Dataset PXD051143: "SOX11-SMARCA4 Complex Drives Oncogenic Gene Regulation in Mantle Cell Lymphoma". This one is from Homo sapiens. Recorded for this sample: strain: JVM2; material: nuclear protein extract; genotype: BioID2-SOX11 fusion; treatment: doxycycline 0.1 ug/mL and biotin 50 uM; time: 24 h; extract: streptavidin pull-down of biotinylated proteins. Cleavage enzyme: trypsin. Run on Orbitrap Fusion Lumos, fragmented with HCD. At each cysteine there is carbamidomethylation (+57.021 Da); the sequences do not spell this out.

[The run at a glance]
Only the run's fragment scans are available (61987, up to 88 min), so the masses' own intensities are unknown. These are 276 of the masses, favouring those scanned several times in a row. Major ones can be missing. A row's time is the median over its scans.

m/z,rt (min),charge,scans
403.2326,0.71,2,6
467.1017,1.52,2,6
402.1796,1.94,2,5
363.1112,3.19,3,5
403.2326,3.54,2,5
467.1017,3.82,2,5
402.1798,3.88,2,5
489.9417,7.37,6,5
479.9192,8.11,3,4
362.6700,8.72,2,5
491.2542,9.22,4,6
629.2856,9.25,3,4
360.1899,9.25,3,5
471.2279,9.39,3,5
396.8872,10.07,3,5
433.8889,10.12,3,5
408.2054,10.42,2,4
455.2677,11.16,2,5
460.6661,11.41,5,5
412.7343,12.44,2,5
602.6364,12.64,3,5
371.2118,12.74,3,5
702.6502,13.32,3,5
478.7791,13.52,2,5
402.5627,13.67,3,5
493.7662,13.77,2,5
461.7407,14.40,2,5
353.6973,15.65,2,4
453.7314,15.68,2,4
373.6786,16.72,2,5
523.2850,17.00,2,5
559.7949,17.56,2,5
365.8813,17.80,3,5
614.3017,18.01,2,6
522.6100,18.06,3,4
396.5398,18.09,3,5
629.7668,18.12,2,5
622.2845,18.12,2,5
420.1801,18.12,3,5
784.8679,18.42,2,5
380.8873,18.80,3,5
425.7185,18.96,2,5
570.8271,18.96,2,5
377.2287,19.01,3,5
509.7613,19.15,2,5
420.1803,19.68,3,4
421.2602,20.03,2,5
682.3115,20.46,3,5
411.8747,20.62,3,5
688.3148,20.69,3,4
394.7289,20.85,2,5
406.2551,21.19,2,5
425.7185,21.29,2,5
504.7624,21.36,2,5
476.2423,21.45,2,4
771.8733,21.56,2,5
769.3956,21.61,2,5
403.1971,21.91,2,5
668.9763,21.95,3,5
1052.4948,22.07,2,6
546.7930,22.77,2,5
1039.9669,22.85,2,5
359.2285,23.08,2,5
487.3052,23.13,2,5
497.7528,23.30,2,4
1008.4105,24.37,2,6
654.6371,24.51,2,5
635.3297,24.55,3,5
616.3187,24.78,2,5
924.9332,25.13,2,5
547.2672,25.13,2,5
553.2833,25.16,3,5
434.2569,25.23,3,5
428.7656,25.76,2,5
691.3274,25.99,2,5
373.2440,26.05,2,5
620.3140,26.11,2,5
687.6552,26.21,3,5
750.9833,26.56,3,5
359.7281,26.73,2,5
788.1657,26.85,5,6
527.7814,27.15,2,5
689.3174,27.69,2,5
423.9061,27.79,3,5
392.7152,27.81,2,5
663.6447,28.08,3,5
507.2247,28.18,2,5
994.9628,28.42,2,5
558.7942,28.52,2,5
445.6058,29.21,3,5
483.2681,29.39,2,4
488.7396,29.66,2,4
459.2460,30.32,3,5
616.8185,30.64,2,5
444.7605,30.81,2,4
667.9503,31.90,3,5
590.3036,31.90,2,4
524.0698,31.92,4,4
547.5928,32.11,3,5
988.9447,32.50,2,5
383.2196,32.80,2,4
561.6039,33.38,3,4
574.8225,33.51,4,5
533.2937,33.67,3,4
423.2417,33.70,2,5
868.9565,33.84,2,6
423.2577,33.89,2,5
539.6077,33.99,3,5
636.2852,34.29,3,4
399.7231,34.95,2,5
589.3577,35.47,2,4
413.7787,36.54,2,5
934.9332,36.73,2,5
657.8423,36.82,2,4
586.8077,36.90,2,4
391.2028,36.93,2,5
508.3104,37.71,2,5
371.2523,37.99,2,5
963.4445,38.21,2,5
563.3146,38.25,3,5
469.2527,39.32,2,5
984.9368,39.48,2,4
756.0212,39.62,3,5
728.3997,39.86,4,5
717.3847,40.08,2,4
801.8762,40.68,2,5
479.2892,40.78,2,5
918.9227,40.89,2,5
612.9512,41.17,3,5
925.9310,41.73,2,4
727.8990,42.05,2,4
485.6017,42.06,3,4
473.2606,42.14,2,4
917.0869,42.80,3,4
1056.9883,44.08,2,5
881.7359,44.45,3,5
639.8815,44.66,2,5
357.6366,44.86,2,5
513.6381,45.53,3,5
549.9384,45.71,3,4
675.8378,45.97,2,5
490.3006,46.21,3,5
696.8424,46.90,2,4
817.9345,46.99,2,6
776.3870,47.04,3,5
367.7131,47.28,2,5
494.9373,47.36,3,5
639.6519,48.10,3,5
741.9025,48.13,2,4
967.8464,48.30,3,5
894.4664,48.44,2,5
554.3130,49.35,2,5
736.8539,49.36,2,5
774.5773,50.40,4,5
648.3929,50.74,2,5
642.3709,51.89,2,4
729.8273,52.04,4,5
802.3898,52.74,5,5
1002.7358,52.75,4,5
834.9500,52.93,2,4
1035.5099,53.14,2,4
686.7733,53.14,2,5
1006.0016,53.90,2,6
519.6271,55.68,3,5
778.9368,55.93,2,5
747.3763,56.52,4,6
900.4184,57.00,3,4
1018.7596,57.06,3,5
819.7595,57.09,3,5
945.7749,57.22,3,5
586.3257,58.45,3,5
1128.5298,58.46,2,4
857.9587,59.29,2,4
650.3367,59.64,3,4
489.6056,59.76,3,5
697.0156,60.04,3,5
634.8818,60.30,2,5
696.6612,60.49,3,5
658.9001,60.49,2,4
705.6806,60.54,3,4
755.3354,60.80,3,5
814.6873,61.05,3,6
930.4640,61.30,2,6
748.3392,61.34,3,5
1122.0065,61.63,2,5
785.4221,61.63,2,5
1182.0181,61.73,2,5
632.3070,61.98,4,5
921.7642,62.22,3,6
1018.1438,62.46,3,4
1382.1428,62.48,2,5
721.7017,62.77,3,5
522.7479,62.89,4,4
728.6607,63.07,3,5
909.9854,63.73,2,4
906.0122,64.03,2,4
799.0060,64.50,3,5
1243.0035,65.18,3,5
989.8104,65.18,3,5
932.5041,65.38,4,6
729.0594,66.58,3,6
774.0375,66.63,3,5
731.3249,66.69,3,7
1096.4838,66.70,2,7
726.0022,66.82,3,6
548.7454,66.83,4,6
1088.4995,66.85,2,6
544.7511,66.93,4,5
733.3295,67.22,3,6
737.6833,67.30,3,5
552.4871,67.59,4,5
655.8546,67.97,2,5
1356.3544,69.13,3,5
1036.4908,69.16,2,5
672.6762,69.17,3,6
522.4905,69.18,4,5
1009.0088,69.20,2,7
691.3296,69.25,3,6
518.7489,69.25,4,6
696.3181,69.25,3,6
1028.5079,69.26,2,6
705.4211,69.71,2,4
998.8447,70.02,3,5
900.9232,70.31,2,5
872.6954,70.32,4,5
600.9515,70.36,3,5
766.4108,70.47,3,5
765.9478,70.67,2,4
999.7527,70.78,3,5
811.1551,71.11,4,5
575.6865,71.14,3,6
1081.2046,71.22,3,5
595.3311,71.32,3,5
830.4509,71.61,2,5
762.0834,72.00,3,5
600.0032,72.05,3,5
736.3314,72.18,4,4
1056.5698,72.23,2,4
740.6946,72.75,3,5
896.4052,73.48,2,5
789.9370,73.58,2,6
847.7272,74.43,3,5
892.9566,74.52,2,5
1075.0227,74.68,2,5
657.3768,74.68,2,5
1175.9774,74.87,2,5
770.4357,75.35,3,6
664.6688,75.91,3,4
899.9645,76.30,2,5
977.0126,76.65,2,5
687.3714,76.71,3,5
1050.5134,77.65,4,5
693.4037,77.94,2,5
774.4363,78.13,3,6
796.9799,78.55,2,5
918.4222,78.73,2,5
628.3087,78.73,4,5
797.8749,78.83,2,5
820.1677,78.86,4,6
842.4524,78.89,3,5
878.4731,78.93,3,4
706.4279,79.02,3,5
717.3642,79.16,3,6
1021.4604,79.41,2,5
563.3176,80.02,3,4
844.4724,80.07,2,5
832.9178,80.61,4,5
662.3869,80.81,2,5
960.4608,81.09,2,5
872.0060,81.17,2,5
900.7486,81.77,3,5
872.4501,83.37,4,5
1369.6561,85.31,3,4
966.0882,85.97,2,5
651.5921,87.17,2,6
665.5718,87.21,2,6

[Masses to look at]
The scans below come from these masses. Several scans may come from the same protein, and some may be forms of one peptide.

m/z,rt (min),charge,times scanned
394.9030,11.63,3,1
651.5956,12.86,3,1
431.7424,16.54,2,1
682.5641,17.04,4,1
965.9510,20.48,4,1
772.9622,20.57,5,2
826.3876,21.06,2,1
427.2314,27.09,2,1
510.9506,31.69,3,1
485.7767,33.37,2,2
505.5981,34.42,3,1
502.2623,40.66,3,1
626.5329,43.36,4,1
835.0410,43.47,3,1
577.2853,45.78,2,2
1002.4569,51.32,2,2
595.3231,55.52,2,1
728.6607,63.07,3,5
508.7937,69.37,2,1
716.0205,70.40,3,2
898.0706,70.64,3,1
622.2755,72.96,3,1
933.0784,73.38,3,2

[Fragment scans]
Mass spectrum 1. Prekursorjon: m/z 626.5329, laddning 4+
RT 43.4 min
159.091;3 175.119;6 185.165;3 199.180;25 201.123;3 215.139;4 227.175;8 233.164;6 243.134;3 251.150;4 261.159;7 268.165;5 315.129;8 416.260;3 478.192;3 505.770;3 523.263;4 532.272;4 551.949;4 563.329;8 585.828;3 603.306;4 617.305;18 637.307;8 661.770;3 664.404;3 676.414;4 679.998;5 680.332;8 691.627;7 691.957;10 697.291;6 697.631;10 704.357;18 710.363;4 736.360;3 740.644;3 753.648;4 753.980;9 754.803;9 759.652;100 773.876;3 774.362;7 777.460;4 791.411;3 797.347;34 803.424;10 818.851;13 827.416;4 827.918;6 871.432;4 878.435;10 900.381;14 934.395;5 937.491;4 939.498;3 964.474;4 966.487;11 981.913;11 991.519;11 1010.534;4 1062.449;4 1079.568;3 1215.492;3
Peaks accounted for:
mz,ion
175.119,y1+ +R
523.263,y4+ +YNA
637.307,y5+ +N
774.362,y6+ +H
934.395,y7+ +C
1062.449,y8+ +Q
661.770,y10++ +ME
697.291,y11++ +A
754.803,y12++ +D
818.851,y13++ +K
900.381,y14++ +Y
981.913,y15++ +Y
697.631,y16+++ +Q
740.644,y17+++ +E
759.652,y18+++ +G
797.347,y19+++ +L
227.175,b2+ +LL
704.357,b6+
199.180,a2+
315.129,internal GEQ
478.192,internal GEQY
Best hit: LLGEQYYKDAMEQCHNYNAR (confident)
From: Zinc finger protein ubi-d4 (DPF2, Q92785)

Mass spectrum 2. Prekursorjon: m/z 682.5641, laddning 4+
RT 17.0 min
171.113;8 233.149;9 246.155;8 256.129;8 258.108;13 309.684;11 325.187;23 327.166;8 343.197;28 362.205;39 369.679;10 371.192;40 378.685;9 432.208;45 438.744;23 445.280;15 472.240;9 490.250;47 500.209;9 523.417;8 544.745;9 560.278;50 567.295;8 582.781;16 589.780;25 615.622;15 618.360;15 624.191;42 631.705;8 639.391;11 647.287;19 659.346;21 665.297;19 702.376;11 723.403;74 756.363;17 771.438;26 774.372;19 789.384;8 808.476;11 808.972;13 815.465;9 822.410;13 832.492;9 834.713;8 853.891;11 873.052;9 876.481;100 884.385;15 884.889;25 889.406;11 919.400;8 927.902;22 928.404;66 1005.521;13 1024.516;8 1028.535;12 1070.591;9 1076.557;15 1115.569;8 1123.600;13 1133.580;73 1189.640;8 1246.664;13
Peaks accounted for:
mz,ion
1024.516,y10+
884.385,y17++
927.902,y18++ +S
774.372,b8+
919.400,y18-NH3++
756.363,b8-H2O+
378.685,b8-H2O++
884.889,y17++ isotope
Best hit: RATSPSSSVSGDFDDGHHSVSTPGPSR (tentative)
From: Protein polybromo-1 (PBRM1, Q86U86), if the peptide is right

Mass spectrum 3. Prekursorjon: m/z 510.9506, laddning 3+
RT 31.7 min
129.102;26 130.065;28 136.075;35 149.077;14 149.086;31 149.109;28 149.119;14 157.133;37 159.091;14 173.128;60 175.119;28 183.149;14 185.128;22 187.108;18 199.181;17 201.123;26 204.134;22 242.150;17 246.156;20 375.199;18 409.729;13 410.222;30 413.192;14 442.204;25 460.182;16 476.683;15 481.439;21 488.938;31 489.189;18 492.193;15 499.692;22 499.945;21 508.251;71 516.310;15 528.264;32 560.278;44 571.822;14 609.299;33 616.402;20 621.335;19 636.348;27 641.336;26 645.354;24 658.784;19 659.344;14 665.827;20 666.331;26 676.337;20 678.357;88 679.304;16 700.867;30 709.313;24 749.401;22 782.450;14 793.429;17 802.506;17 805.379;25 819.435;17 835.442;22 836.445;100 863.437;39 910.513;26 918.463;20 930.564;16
Peaks accounted for:
mz,ion
175.119,y1+ +R
508.251,y4+ +GEF
621.335,y5+ +L
678.357,y6+ +G
749.401,y7+ +A
375.199,y7++
863.437,y8+ +N
782.450,b7+
910.513,b9+ +AG
Best hit: KVAQIQNAGLGEFR (fairly confident)
From: Pre-mRNA-splicing factor ISY1 homolog (ISY1, Q9ULR0)

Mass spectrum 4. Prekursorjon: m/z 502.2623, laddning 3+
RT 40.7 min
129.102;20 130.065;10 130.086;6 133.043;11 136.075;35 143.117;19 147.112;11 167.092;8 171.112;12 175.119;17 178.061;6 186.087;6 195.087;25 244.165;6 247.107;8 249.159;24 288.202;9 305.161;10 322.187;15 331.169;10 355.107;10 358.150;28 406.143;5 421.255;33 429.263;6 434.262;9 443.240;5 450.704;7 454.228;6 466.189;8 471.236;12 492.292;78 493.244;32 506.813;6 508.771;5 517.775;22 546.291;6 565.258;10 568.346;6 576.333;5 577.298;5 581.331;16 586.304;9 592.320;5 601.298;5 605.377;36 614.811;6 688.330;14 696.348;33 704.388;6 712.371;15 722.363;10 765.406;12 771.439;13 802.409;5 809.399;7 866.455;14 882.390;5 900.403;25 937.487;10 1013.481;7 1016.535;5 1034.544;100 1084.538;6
Peaks accounted for:
mz,ion
175.119,y1+ +R
322.187,y2+ +F
421.255,y3+ +V
492.292,y4+ +A
605.377,y5+ +L
765.406,y6+ +C
866.455,y7+ +T
937.487,y8+ +A
1034.544,y9+ +P
517.775,y9++
586.304,y10++ +H
614.811,y11++ +G
696.348,y12++ +Y
471.236,b4+
900.403,b8+
450.704,b8++
1013.481,b9+ +L
305.161,y2-NH3+
1016.535,y9-H2O+
508.771,y9-H2O++
577.298,y10-H2O++
722.363,b7-H2O+
882.390,b8-H2O+
249.159,a2+
443.240,a4+
143.117,internal AV-CO
167.092,internal GH-CO
171.112,internal AV
195.087,internal GH
358.150,internal YGH
133.043,imm C(cam)
136.075,imm Y
Best hit: LYGHPATCLAVFR (confident)
From: General transcription factor IIH subunit 4 (GTF2H4, Q92759)

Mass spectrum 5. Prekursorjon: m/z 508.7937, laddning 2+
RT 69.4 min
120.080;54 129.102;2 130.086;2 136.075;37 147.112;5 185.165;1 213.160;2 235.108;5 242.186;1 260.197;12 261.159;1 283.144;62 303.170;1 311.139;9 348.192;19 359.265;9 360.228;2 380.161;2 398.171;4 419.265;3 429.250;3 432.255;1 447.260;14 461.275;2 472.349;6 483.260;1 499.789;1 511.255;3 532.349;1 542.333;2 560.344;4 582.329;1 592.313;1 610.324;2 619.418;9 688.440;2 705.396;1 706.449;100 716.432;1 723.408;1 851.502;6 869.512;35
Peaks accounted for:
mz,ion
147.112,y1+ +K
260.197,y2+ +L
359.265,y3+ +V
472.349,y4+ +L
619.418,y5+ +F
706.449,y6+ +S
869.512,y7+ +Y
311.139,b2+ +FY
398.171,b3+ +S
129.102,y1-H2O+
130.086,y1-NH3+
242.186,y2-H2O+
688.440,y6-H2O+
851.502,y7-H2O+
380.161,b3-H2O+
283.144,a2+
499.789,prec-H2O++
185.165,internal LV-CO
213.160,internal LV
235.108,internal SF
261.159,internal FL
348.192,internal SFL
360.228,internal FLV
447.260,internal SFLV
511.255,internal YSFL
120.080,imm F
136.075,imm Y
Best hit: FYSFLVLK (confident)
From: Double-strand-break repair protein rad21 homolog (RAD21, O60216) (or a close relative)

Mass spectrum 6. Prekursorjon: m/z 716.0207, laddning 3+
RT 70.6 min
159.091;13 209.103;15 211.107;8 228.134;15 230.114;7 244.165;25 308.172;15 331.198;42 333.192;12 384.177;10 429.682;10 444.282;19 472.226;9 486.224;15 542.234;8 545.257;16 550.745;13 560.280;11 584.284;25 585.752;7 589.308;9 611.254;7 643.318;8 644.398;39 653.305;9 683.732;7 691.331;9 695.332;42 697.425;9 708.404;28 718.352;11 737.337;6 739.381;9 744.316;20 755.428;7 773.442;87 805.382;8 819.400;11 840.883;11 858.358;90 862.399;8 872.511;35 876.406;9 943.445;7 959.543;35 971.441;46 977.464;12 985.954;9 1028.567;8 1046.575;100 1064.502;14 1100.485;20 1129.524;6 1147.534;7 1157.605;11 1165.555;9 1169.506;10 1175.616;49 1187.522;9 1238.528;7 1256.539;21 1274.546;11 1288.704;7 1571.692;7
Peaks accounted for:
mz,ion
244.165,y2+ +PK
331.198,y3+ +S
444.282,y4+ +I
644.398,y6+ +SI
773.442,y7+ +E
872.511,y8+ +V
959.543,y9+ +S
1046.575,y10+ +S
1175.616,y11+ +E
1288.704,y12+ +L
209.103,b2+ +AH
308.172,b3+ +V
584.284,b5+ +FE
744.316,b6+ +C
858.358,b7+ +N
429.682,b7++
971.441,b8+ +L
486.224,b8++
1100.485,b9+ +E
550.745,b9++
1187.522,b10+ +S
1274.546,b11+ +S
755.428,y7-H2O+
1028.567,y10-H2O+
1157.605,y11-H2O+
542.234,b9-NH3++
1169.506,b10-H2O+
585.752,b10-NH3++
1256.539,b11-H2O+
1571.692,b14-H2O+
943.445,b17-NH3++
228.134,internal NL
Best hit: AHVFECNLESSVESIISPK (confident)
From: Double-strand-break repair protein rad21 homolog (RAD21, O60216)

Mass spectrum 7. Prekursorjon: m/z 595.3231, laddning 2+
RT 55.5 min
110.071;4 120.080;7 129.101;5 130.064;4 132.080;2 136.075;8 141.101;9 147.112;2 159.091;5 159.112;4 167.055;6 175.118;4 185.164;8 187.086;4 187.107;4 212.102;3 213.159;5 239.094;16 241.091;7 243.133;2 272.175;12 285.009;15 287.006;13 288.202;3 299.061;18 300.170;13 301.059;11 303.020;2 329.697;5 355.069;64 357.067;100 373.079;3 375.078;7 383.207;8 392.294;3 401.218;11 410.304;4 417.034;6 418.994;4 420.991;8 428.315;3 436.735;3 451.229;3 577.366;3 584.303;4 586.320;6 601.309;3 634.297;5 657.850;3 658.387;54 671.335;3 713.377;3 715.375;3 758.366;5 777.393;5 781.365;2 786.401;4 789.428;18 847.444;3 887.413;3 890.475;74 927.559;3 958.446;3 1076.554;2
Peaks accounted for:
mz,ion
175.118,y1+ +R
658.387,y6+
329.697,y6++
789.428,y7+ +M
890.475,y8+ +T
1076.554,y9+ +W
300.170,b2+ +LW
401.218,b3+ +T
436.735,y8-H2O++
383.207,b3-H2O+
272.175,a2+
586.320,prec-H2O++
159.091,imm W
Best hit: LWTMPISSVR (confident)
From: Protein polybromo-1 (PBRM1, Q86U86)

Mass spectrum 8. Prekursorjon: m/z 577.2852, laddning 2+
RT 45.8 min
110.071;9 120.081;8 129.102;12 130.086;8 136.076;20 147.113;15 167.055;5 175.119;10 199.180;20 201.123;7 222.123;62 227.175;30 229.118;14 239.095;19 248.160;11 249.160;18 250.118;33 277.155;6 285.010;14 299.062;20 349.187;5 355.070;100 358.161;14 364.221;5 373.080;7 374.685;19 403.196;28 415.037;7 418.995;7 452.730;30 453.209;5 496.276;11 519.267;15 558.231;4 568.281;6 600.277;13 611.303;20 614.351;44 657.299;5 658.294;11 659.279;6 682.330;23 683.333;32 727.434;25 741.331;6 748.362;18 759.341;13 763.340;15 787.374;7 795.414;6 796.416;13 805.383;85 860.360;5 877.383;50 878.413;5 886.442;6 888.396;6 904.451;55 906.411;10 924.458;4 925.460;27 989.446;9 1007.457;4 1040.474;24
Peaks accounted for: no assignments
Best hit: not identified
Part of the spectrum fits: LDELYGTWR (2+, m/z 576.79): y1+ 175.119, b2+ 229.118, b3+ 358.161, y4+ 519.267, y5+ 682.330, y6+ 795.414, y7+ 924.458

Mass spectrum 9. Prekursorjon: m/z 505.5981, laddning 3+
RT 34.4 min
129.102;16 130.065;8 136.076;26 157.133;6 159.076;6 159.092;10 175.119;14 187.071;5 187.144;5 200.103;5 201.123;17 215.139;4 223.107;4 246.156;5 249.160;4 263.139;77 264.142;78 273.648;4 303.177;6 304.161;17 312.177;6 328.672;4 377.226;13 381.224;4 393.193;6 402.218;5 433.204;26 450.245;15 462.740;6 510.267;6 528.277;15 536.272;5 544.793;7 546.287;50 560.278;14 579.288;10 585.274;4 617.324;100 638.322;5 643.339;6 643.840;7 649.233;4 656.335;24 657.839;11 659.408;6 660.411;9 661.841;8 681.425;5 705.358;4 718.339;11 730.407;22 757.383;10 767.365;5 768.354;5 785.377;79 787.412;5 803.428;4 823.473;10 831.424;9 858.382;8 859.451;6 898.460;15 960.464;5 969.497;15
Peaks accounted for:
mz,ion
175.119,y1+ +R
304.161,y2+ +E
433.204,y3+ +E
546.287,y4+ +L
273.648,y4++
617.324,y5+ +A
730.407,y6+ +L
859.451,y7+ +E
528.277,b4+
656.335,b5+ +Q
328.672,b5++
785.377,b6+ +E
393.193,b6++
898.460,b7+ +L
969.497,b8+ +A
381.224,b3-H2O+
510.267,b4-H2O+
638.322,b5-H2O+
767.365,b6-H2O+
768.354,b6-NH3+
757.383,a6+
Best hit: ERLEQELALEER (confident)
From: SWI/SNF-related matrix-associated actin-dependent regulator of chromatin subfamily E member 1-related (HMG20B, Q9P0W2)

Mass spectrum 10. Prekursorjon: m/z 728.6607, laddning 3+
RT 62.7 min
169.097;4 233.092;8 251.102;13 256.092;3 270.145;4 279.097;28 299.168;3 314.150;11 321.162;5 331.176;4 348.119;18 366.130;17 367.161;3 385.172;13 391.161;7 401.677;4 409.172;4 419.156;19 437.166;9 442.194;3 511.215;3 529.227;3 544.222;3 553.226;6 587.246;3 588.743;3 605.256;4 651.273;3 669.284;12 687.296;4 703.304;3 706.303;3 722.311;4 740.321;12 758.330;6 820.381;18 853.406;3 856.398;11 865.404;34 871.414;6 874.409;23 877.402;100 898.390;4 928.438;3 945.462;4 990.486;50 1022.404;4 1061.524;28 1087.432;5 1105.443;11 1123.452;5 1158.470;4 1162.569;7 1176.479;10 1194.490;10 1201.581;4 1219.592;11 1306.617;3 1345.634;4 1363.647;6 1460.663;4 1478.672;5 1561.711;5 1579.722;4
Peaks accounted for: no assignments
Best hit: unassigned

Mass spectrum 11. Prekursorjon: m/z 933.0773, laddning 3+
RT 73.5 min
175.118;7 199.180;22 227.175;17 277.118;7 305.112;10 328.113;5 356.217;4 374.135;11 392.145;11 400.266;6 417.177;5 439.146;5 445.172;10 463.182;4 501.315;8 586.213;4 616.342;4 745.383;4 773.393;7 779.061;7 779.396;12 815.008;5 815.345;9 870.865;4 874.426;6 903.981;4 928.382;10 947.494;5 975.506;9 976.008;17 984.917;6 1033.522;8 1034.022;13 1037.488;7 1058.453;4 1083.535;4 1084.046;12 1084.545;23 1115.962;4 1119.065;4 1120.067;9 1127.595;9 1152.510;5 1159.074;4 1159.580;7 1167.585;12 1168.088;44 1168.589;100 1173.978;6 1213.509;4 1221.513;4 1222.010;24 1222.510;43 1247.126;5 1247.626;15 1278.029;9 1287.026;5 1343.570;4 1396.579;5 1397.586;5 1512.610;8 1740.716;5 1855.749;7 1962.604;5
Peaks accounted for:
mz,ion
175.118,y1+ +R
400.266,y3+ +PK
501.315,y4+ +T
616.342,y5+ +D
745.383,y6+ +E
874.426,y7+ +E
1037.488,y8+ +Y
1152.510,y9+ +D
1396.579,y11+ +DE
1221.513,y20++
227.175,b2+ +IL
356.217,b3+ +E
199.180,a2+
1397.586,y11+ isotope
Best hit: ILEPDDFLDDLDDEDYEEDTPKR (fairly confident)
From: Zinc finger protein ubi-d4 (DPF2, Q92785)

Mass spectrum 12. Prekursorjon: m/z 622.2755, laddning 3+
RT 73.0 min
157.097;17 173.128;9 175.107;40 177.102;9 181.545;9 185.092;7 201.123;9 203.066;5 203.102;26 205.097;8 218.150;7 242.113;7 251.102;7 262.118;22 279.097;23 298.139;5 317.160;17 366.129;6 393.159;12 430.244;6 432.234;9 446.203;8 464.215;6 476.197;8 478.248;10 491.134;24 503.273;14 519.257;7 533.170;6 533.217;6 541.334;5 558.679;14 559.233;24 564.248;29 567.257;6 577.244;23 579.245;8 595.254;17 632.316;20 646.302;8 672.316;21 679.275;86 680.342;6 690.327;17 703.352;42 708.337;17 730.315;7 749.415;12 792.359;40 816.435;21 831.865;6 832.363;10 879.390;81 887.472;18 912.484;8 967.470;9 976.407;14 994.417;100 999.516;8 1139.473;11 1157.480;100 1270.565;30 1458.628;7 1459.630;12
Peaks accounted for: no assignments
Best hit: no peptide assigned

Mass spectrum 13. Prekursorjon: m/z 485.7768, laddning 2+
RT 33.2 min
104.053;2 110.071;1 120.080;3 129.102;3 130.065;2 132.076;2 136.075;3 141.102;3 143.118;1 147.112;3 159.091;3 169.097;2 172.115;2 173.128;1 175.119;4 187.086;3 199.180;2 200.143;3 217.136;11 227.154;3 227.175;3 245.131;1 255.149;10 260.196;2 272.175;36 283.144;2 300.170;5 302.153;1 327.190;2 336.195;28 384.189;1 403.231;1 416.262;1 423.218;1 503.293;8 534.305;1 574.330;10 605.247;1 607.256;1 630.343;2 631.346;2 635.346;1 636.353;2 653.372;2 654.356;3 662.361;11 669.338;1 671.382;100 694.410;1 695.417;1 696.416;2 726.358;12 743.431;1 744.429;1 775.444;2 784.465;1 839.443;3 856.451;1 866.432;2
Peaks accounted for:
mz,ion
175.119,y1+ +R
416.262,y3+ +QL
503.293,y4+ +S
574.330,y5+ +A
671.382,y6+ +P
336.195,y6++
784.465,y7+ +I
300.170,b2+ +WI
653.372,y6-H2O+
654.356,y6-NH3+
327.190,y6-H2O++
272.175,a2+
141.102,internal PA-CO
169.097,internal PA
384.189,internal PASQ
159.091,imm W
Best hit: WIPASQLR (confident)
From: Cysteine-rich protein 2-binding protein (KAT14, Q9H8E8)

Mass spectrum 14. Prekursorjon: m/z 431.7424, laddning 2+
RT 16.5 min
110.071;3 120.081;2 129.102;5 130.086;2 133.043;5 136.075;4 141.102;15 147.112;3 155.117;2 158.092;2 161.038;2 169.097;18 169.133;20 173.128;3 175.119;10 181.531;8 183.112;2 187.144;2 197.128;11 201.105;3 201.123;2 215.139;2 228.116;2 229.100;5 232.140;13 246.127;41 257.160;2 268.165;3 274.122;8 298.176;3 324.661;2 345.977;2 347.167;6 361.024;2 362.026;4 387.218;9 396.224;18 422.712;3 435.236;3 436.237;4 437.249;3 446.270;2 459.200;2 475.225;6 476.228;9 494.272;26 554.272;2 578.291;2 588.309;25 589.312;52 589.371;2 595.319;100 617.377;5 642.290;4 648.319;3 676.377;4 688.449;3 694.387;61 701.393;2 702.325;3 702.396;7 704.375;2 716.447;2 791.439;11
Peaks accounted for:
mz,ion
175.119,y1+ +R
437.249,y3+ +YV
494.272,y4+ +G
595.319,y5+ +T
694.387,y6+ +V
791.439,y7+ +P
396.224,y7++
169.097,b2+ +AP
268.165,b3+ +V
158.092,y1-NH3+
257.160,y2-NH3+
578.291,y5-NH3+
676.377,y6-H2O+
387.218,y7-H2O++
141.102,a2+
169.133,internal PV-CO
173.128,internal VT-CO
183.112,internal VT-H2O
197.128,internal PV
201.123,internal VT
298.176,internal PVT
136.075,imm Y
Best hit: APVTGYVR (confident)
From: SWI/SNF-related matrix-associated actin-dependent regulator of chromatin subfamily E member 1-related (HMG20B, Q9P0W2)

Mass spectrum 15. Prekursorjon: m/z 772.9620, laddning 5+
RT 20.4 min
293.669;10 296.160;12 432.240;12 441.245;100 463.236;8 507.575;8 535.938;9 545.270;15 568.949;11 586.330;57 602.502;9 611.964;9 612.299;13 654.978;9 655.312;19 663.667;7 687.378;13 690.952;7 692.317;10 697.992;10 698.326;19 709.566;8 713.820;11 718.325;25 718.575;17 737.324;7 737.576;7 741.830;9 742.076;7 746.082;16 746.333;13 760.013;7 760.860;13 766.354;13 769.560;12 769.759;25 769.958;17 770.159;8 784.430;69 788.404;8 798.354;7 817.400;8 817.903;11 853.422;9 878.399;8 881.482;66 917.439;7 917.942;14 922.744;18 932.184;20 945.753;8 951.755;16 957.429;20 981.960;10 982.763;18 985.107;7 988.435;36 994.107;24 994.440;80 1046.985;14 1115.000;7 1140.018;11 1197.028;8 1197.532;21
Peaks accounted for:
mz,ion
586.330,y5+
293.669,y5++
687.378,y6+ +T
784.430,y7+ +P
881.482,y8+ +P
441.245,y8++
788.404,b7+
463.236,b8++ +H
760.860,b13++
507.575,b13+++
817.400,b14++ +L
545.270,b14+++
568.949,b15+++ +A
917.439,b16++ +E
611.964,b16+++
981.960,b17++ +E
654.978,b17+++
697.992,b18+++ +E
760.013,b20+++ +GE
1197.028,b21++ +D
798.354,b21+++
994.107,b26+++
432.240,y8-H2O++
769.560,prec-NH3^5
296.160,internal PPT
612.299,b16+++ isotope
655.312,b17+++ isotope
698.326,b18+++ isotope
769.759,prec-NH3^5 isotope
769.958,prec-NH3^5 2nd isotope
770.159,prec-NH3^5 3rd isotope
817.903,b14++ isotope
917.942,b16++ isotope
994.440,b26+++ isotope
1197.532,b21++ isotope
Best hit: NRPGLSYHYAHSHLAEEEGEDKEDSQPPTPVSQR (fairly confident)
From: Zinc finger protein ubi-d4 (DPF2, Q92785)

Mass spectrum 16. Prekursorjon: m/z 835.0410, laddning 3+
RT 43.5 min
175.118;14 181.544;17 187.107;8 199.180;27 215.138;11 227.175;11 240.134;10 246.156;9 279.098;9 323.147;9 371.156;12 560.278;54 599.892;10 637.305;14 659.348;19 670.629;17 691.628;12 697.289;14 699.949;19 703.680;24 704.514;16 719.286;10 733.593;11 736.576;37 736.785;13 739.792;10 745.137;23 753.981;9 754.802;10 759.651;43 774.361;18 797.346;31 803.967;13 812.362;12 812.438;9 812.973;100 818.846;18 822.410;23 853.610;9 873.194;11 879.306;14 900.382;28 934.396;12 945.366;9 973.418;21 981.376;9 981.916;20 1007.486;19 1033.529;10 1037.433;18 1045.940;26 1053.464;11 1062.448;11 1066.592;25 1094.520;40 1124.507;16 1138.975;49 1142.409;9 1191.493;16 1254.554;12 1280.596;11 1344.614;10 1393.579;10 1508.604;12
The same neutral mass as scan 1, at another charge and at about the same time. Shared peaks include scan 1's y8+, y11++, y12++, y13++, y14++, y15++, y18+++ and y19+++.
Peaks accounted for:
mz,ion
175.118,y1+ +R
246.156,y2+ +A
637.305,y5+ +NYN
774.361,y6+ +H
934.396,y7+ +C
1062.448,y8+ +Q
1191.493,y9+ +E
1393.579,y11+ +AM
697.289,y11++
1508.604,y12+ +D
754.802,y12++
818.846,y13++ +K
900.382,y14++ +Y
981.916,y15++ +Y
1045.940,y16++ +Q
1138.975,y18++ +GE
759.651,y18+++
797.346,y19+++ +L
227.175,b2+ +LL
1037.433,y16-NH3++
199.180,a2+
Best hit: LLGEQYYKDAMEQCHNYNAR (confident)
From: Zinc finger protein ubi-d4 (DPF2, Q92785)

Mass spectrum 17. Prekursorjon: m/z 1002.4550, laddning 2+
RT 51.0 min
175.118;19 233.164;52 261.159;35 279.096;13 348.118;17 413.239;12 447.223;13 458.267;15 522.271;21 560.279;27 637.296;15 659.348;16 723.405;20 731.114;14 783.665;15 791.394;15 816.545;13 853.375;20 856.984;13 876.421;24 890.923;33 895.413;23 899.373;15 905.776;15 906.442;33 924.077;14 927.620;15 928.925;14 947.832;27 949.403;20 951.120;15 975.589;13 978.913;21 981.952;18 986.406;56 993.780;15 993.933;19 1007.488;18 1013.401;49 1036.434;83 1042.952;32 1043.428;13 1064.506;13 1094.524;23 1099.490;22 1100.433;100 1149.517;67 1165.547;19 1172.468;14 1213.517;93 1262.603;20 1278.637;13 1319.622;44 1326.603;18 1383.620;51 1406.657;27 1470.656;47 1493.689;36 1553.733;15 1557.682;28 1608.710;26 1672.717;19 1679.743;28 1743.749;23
Peaks accounted for:
mz,ion
175.118,y1+ +R
522.271,y4+ +M[Oxidation]SI
637.296,y5+ +D
853.375,y7+ +SE
1013.401,y8+ +C
1100.433,y9+ +S
1213.517,y10+ +L
1326.603,y11+ +L
1383.620,y12+ +G
1470.656,y13+ +S
1557.682,y14+ +S
1672.717,y15+ +D
1743.749,y16+ +A
928.925,y17++ +L
261.159,b2+ +FL
447.223,b4+ +AD
791.394,b8+
949.403,y8-CH4SO+
1036.434,y9-CH4SO+
1149.517,y10-CH4SO+
1262.603,y11-CH4SO+
1319.622,y12-CH4SO+
1406.657,y13-CH4SO+
1493.689,y14-CH4SO+
1608.710,y15-CH4SO+
1679.743,y16-CH4SO+
233.164,a2+
993.933,prec-NH3++
Best hit: FLADSSGLLSCSEDM[Oxidation]SIR (confident)
From: TAF5-like RNA polymerase II p300/CBP-associated factor-associated factor 65 kDa subunit 5L (TAF5L, O75529)

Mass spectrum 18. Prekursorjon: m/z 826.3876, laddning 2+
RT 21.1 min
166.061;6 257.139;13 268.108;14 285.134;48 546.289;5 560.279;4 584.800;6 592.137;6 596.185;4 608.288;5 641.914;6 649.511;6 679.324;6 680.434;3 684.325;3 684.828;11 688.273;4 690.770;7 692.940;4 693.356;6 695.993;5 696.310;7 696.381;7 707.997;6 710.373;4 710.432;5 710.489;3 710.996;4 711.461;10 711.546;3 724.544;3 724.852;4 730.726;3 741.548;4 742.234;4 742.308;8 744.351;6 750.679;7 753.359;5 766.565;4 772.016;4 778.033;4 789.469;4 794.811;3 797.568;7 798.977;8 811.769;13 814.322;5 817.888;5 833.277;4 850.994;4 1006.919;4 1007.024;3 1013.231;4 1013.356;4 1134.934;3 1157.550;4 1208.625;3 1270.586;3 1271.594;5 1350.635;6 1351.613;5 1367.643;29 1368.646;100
Peaks accounted for:
mz,ion
608.288,y6+
679.324,y7+ +A
1270.586,y12+
1367.643,y13+ +P
684.325,y13++
285.134,b2+ +FH
257.139,a2+
Best hit: FHPNSNYLATGSTDK (fairly confident)
From: TAF5-like RNA polymerase II p300/CBP-associated factor-associated factor 65 kDa subunit 5L (TAF5L, O75529)

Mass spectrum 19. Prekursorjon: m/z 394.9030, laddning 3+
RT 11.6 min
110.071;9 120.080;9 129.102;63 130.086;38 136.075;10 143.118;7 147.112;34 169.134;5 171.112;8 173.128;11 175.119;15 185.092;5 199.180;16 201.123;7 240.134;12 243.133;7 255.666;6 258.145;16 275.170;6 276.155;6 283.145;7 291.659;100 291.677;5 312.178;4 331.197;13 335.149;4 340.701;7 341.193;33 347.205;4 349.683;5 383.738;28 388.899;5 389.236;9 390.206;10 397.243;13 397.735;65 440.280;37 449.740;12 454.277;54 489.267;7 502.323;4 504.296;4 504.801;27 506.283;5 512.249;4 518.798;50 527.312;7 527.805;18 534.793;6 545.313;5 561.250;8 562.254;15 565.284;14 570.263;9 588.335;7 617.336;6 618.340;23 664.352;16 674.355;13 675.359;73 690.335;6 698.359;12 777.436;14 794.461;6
Peaks accounted for:
mz,ion
147.112,y1+ +K
276.155,y2+ +E
389.236,y3+ +L
502.323,y4+ +I
291.659,b5++
341.193,b6++ +V
794.461,b7+ +I
397.735,b7++
454.277,b8++ +L
518.798,b9++ +E
129.102,y1-H2O+
130.086,y1-NH3+
258.145,y2-H2O+
565.284,b5-NH3+
283.145,b5-NH3++
664.352,b6-NH3+
777.436,b7-NH3+
388.899,prec-H2O+++
243.133,internal LE
Best hit: GRRPDVILEK (confident)
From: Cysteine-rich protein 2-binding protein (KAT14, Q9H8E8)

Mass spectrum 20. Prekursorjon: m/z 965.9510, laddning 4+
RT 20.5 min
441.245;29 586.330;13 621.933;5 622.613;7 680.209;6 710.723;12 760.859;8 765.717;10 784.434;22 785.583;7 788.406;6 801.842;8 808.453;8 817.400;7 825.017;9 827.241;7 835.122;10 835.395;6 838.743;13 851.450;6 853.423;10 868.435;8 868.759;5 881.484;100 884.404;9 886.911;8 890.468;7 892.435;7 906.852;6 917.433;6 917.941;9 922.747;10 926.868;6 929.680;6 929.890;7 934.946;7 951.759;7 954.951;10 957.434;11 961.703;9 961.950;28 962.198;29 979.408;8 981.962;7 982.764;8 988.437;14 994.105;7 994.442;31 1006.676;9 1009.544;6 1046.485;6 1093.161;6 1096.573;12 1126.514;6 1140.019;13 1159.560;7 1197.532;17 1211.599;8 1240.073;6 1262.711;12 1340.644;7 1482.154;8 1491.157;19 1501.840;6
Same neutral mass as scan 15, at another charge and at about the same time. Recurring here: that scan's b14++, b16++, b17++, b26+++, y5+, y7+, y8+ and y8++.
Peaks accounted for:
mz,ion
586.330,y5+
784.434,y7+ +PT
881.484,y8+ +P
441.245,y8++
1009.544,y9+ +Q
1096.573,y10+ +S
1211.599,y11+ +D
1340.644,y12+ +E
788.406,b7+
1159.560,b10+ +HYA
760.859,b13++ +HSH
817.400,b14++ +L
917.433,b16++ +AE
981.962,b17++ +E
1046.485,b18++ +E
994.105,b26+++
1482.154,b26-NH3++
961.703,prec-NH3++++
917.941,b16++ isotope
961.950,prec-NH3++++ isotope
962.198,prec-NH3++++ 2nd isotope
Best hit: NRPGLSYHYAHSHLAEEEGEDKEDSQPPTPVSQR (fairly confident)
From: Zinc finger protein ubi-d4 (DPF2, Q92785)

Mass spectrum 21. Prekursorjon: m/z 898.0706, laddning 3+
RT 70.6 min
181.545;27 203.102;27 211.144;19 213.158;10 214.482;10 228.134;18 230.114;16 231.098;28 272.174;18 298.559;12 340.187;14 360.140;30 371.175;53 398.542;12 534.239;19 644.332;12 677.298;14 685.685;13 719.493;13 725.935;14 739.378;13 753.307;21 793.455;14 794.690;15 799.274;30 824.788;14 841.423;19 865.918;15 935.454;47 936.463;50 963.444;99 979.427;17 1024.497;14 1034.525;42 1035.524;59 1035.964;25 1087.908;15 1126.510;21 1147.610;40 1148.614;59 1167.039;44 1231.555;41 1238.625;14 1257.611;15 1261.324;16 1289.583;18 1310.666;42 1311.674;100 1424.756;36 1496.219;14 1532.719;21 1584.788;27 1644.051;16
Peaks accounted for:
mz,ion
753.307,y6+
963.444,y8+ +PL
1126.510,y9+ +Y
1289.583,y10+ +Y
979.427,y15++
1035.964,y16++ +L
1167.039,y18++ +YV
1231.555,y19++ +E
231.098,b2+ +TE
360.140,b3+ +E
203.102,a2+
340.187,internal PLE
Best hit: TEEYVLDFYDKYYPLESTECK (fairly confident)
From: Cysteine-rich protein 2-binding protein (KAT14, Q9H8E8)
Probable second peptide in the scan: LPCIYLVDSGGAYLPR (2+, m/z 897.47): b2+ 211.144, y2+ 272.174, b3+ 371.175, y9+ 935.454, y10+ 1034.525, y11+ 1147.610, y12+ 1310.666

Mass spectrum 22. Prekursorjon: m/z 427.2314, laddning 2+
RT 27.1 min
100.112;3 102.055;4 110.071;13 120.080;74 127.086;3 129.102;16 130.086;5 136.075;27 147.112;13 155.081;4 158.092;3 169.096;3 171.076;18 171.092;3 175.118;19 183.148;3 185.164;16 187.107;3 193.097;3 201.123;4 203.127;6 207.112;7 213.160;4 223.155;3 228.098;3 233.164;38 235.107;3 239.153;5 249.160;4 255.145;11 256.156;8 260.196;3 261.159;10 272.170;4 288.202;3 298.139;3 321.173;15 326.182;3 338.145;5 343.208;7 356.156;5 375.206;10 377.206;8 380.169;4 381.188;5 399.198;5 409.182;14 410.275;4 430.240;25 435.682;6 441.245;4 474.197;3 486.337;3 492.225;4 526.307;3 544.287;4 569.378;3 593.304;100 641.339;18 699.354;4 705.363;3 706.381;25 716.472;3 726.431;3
Peaks accounted for:
mz,ion
175.118,y1+ +R
272.170,y2+ +P
343.208,y3+ +A
430.240,y4+ +S
593.304,y5+ +Y
706.381,y6+ +L
261.159,b2+ +FL
158.092,y1-NH3+
255.145,y2-NH3+
326.182,y3-NH3+
207.112,y4-NH3++
233.164,a2+
169.096,internal AP
120.080,imm F
136.075,imm Y
Best hit: FLYSAPR (confident)
From: Protein TASOR (TASOR, Q9UK61)

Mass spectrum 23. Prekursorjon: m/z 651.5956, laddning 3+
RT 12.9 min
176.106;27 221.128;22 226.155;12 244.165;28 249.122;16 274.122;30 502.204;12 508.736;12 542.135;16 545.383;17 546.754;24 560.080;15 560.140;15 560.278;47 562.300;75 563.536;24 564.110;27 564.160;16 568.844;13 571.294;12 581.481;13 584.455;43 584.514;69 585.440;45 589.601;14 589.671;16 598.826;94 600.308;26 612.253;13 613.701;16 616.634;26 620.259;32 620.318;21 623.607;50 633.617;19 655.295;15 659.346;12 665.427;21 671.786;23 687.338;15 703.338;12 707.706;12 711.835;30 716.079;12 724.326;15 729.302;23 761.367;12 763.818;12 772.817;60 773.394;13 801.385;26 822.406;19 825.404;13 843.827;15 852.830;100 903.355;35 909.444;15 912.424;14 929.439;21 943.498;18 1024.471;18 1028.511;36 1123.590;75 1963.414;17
Peaks accounted for:
mz,ion
724.326,y5+
909.444,y7+ +GK
1024.471,y8+ +D
671.786,y11++ +CSA
729.302,y12++ +D
772.817,y13++ +S
852.830,y14++ +C
903.355,y15++ +T
249.122,b2+ +FT
763.818,y13-H2O++
843.827,y14-H2O++
221.128,a2+
Best hit: FTCSDCSADGKEQYER (confident)
From: Cysteine-rich protein 2-binding protein (KAT14, Q9H8E8)

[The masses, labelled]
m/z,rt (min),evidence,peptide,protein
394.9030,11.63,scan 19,GRRPDVILEK,KAT14
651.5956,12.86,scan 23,FTCSDCSADGKEQYER,KAT14
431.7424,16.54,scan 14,APVTGYVR,HMG20B
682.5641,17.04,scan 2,RATSPSSSVSGDFDDGHHSVSTPGPSR (uncertain),"PBRM1, if the peptide is right"
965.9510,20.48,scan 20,NRPGLSYHYAHSHLAEEEGEDKEDSQPPTPVSQR,DPF2
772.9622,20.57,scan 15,NRPGLSYHYAHSHLAEEEGEDKEDSQPPTPVSQR,DPF2
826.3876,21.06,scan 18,FHPNSNYLATGSTDK,TAF5L
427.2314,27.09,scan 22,FLYSAPR,TASOR
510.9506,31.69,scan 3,KVAQIQNAGLGEFR,ISY1
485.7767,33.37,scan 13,WIPASQLR,KAT14
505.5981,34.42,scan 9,ERLEQELALEER,HMG20B
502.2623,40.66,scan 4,LYGHPATCLAVFR,GTF2H4
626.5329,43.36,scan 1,LLGEQYYKDAMEQCHNYNAR,DPF2
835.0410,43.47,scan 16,LLGEQYYKDAMEQCHNYNAR,DPF2
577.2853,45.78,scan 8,unlabelled,-
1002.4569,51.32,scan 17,FLADSSGLLSCSEDM[Oxidation]SIR,TAF5L
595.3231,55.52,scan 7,LWTMPISSVR,PBRM1
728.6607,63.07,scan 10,unlabelled,-
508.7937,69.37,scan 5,FYSFLVLK,RAD21 (or a close relative)
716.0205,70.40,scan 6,AHVFECNLESSVESIISPK,RAD21
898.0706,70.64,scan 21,TEEYVLDFYDKYYPLESTECK,KAT14
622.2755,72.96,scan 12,unlabelled,-
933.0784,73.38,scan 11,ILEPDDFLDDLDDEDYEEDTPKR,DPF2

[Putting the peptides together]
- Scans 1, 11, 15, 16 and 20: 3 peptides of Zinc finger protein ubi-d4 (DPF2, Q92785). These scans cover residues 11-30, 157-179 and 220-253 of its 391 residues.
- Scans 5 and 6: 2 peptides of Double-strand-break repair protein rad21 homolog (RAD21, O60216). These scans cover residues 30-48 and 597-604 of its 631 residues. 1 of the peptides could also come from a close relative.
- Scans 9 and 14: 2 peptides of SWI/SNF-related matrix-associated actin-dependent regulator of chromatin subfamily E member 1-related (HMG20B, Q9P0W2). These scans cover residues 72-79 and 232-243 of its 317 residues.
- Scans 13, 19, 21 and 23: 4 peptides of Cysteine-rich protein 2-binding protein (KAT14, Q9H8E8). These scans cover residues 83-90, 104-119, 297-306 and 753-773 of its 782 residues.
- Scans 17 and 18: 2 peptides of TAF5-like RNA polymerase II p300/CBP-associated factor-associated factor 65 kDa subunit 5L (TAF5L, O75529). These scans cover residues 350-367 and 434-448 of its 589 residues.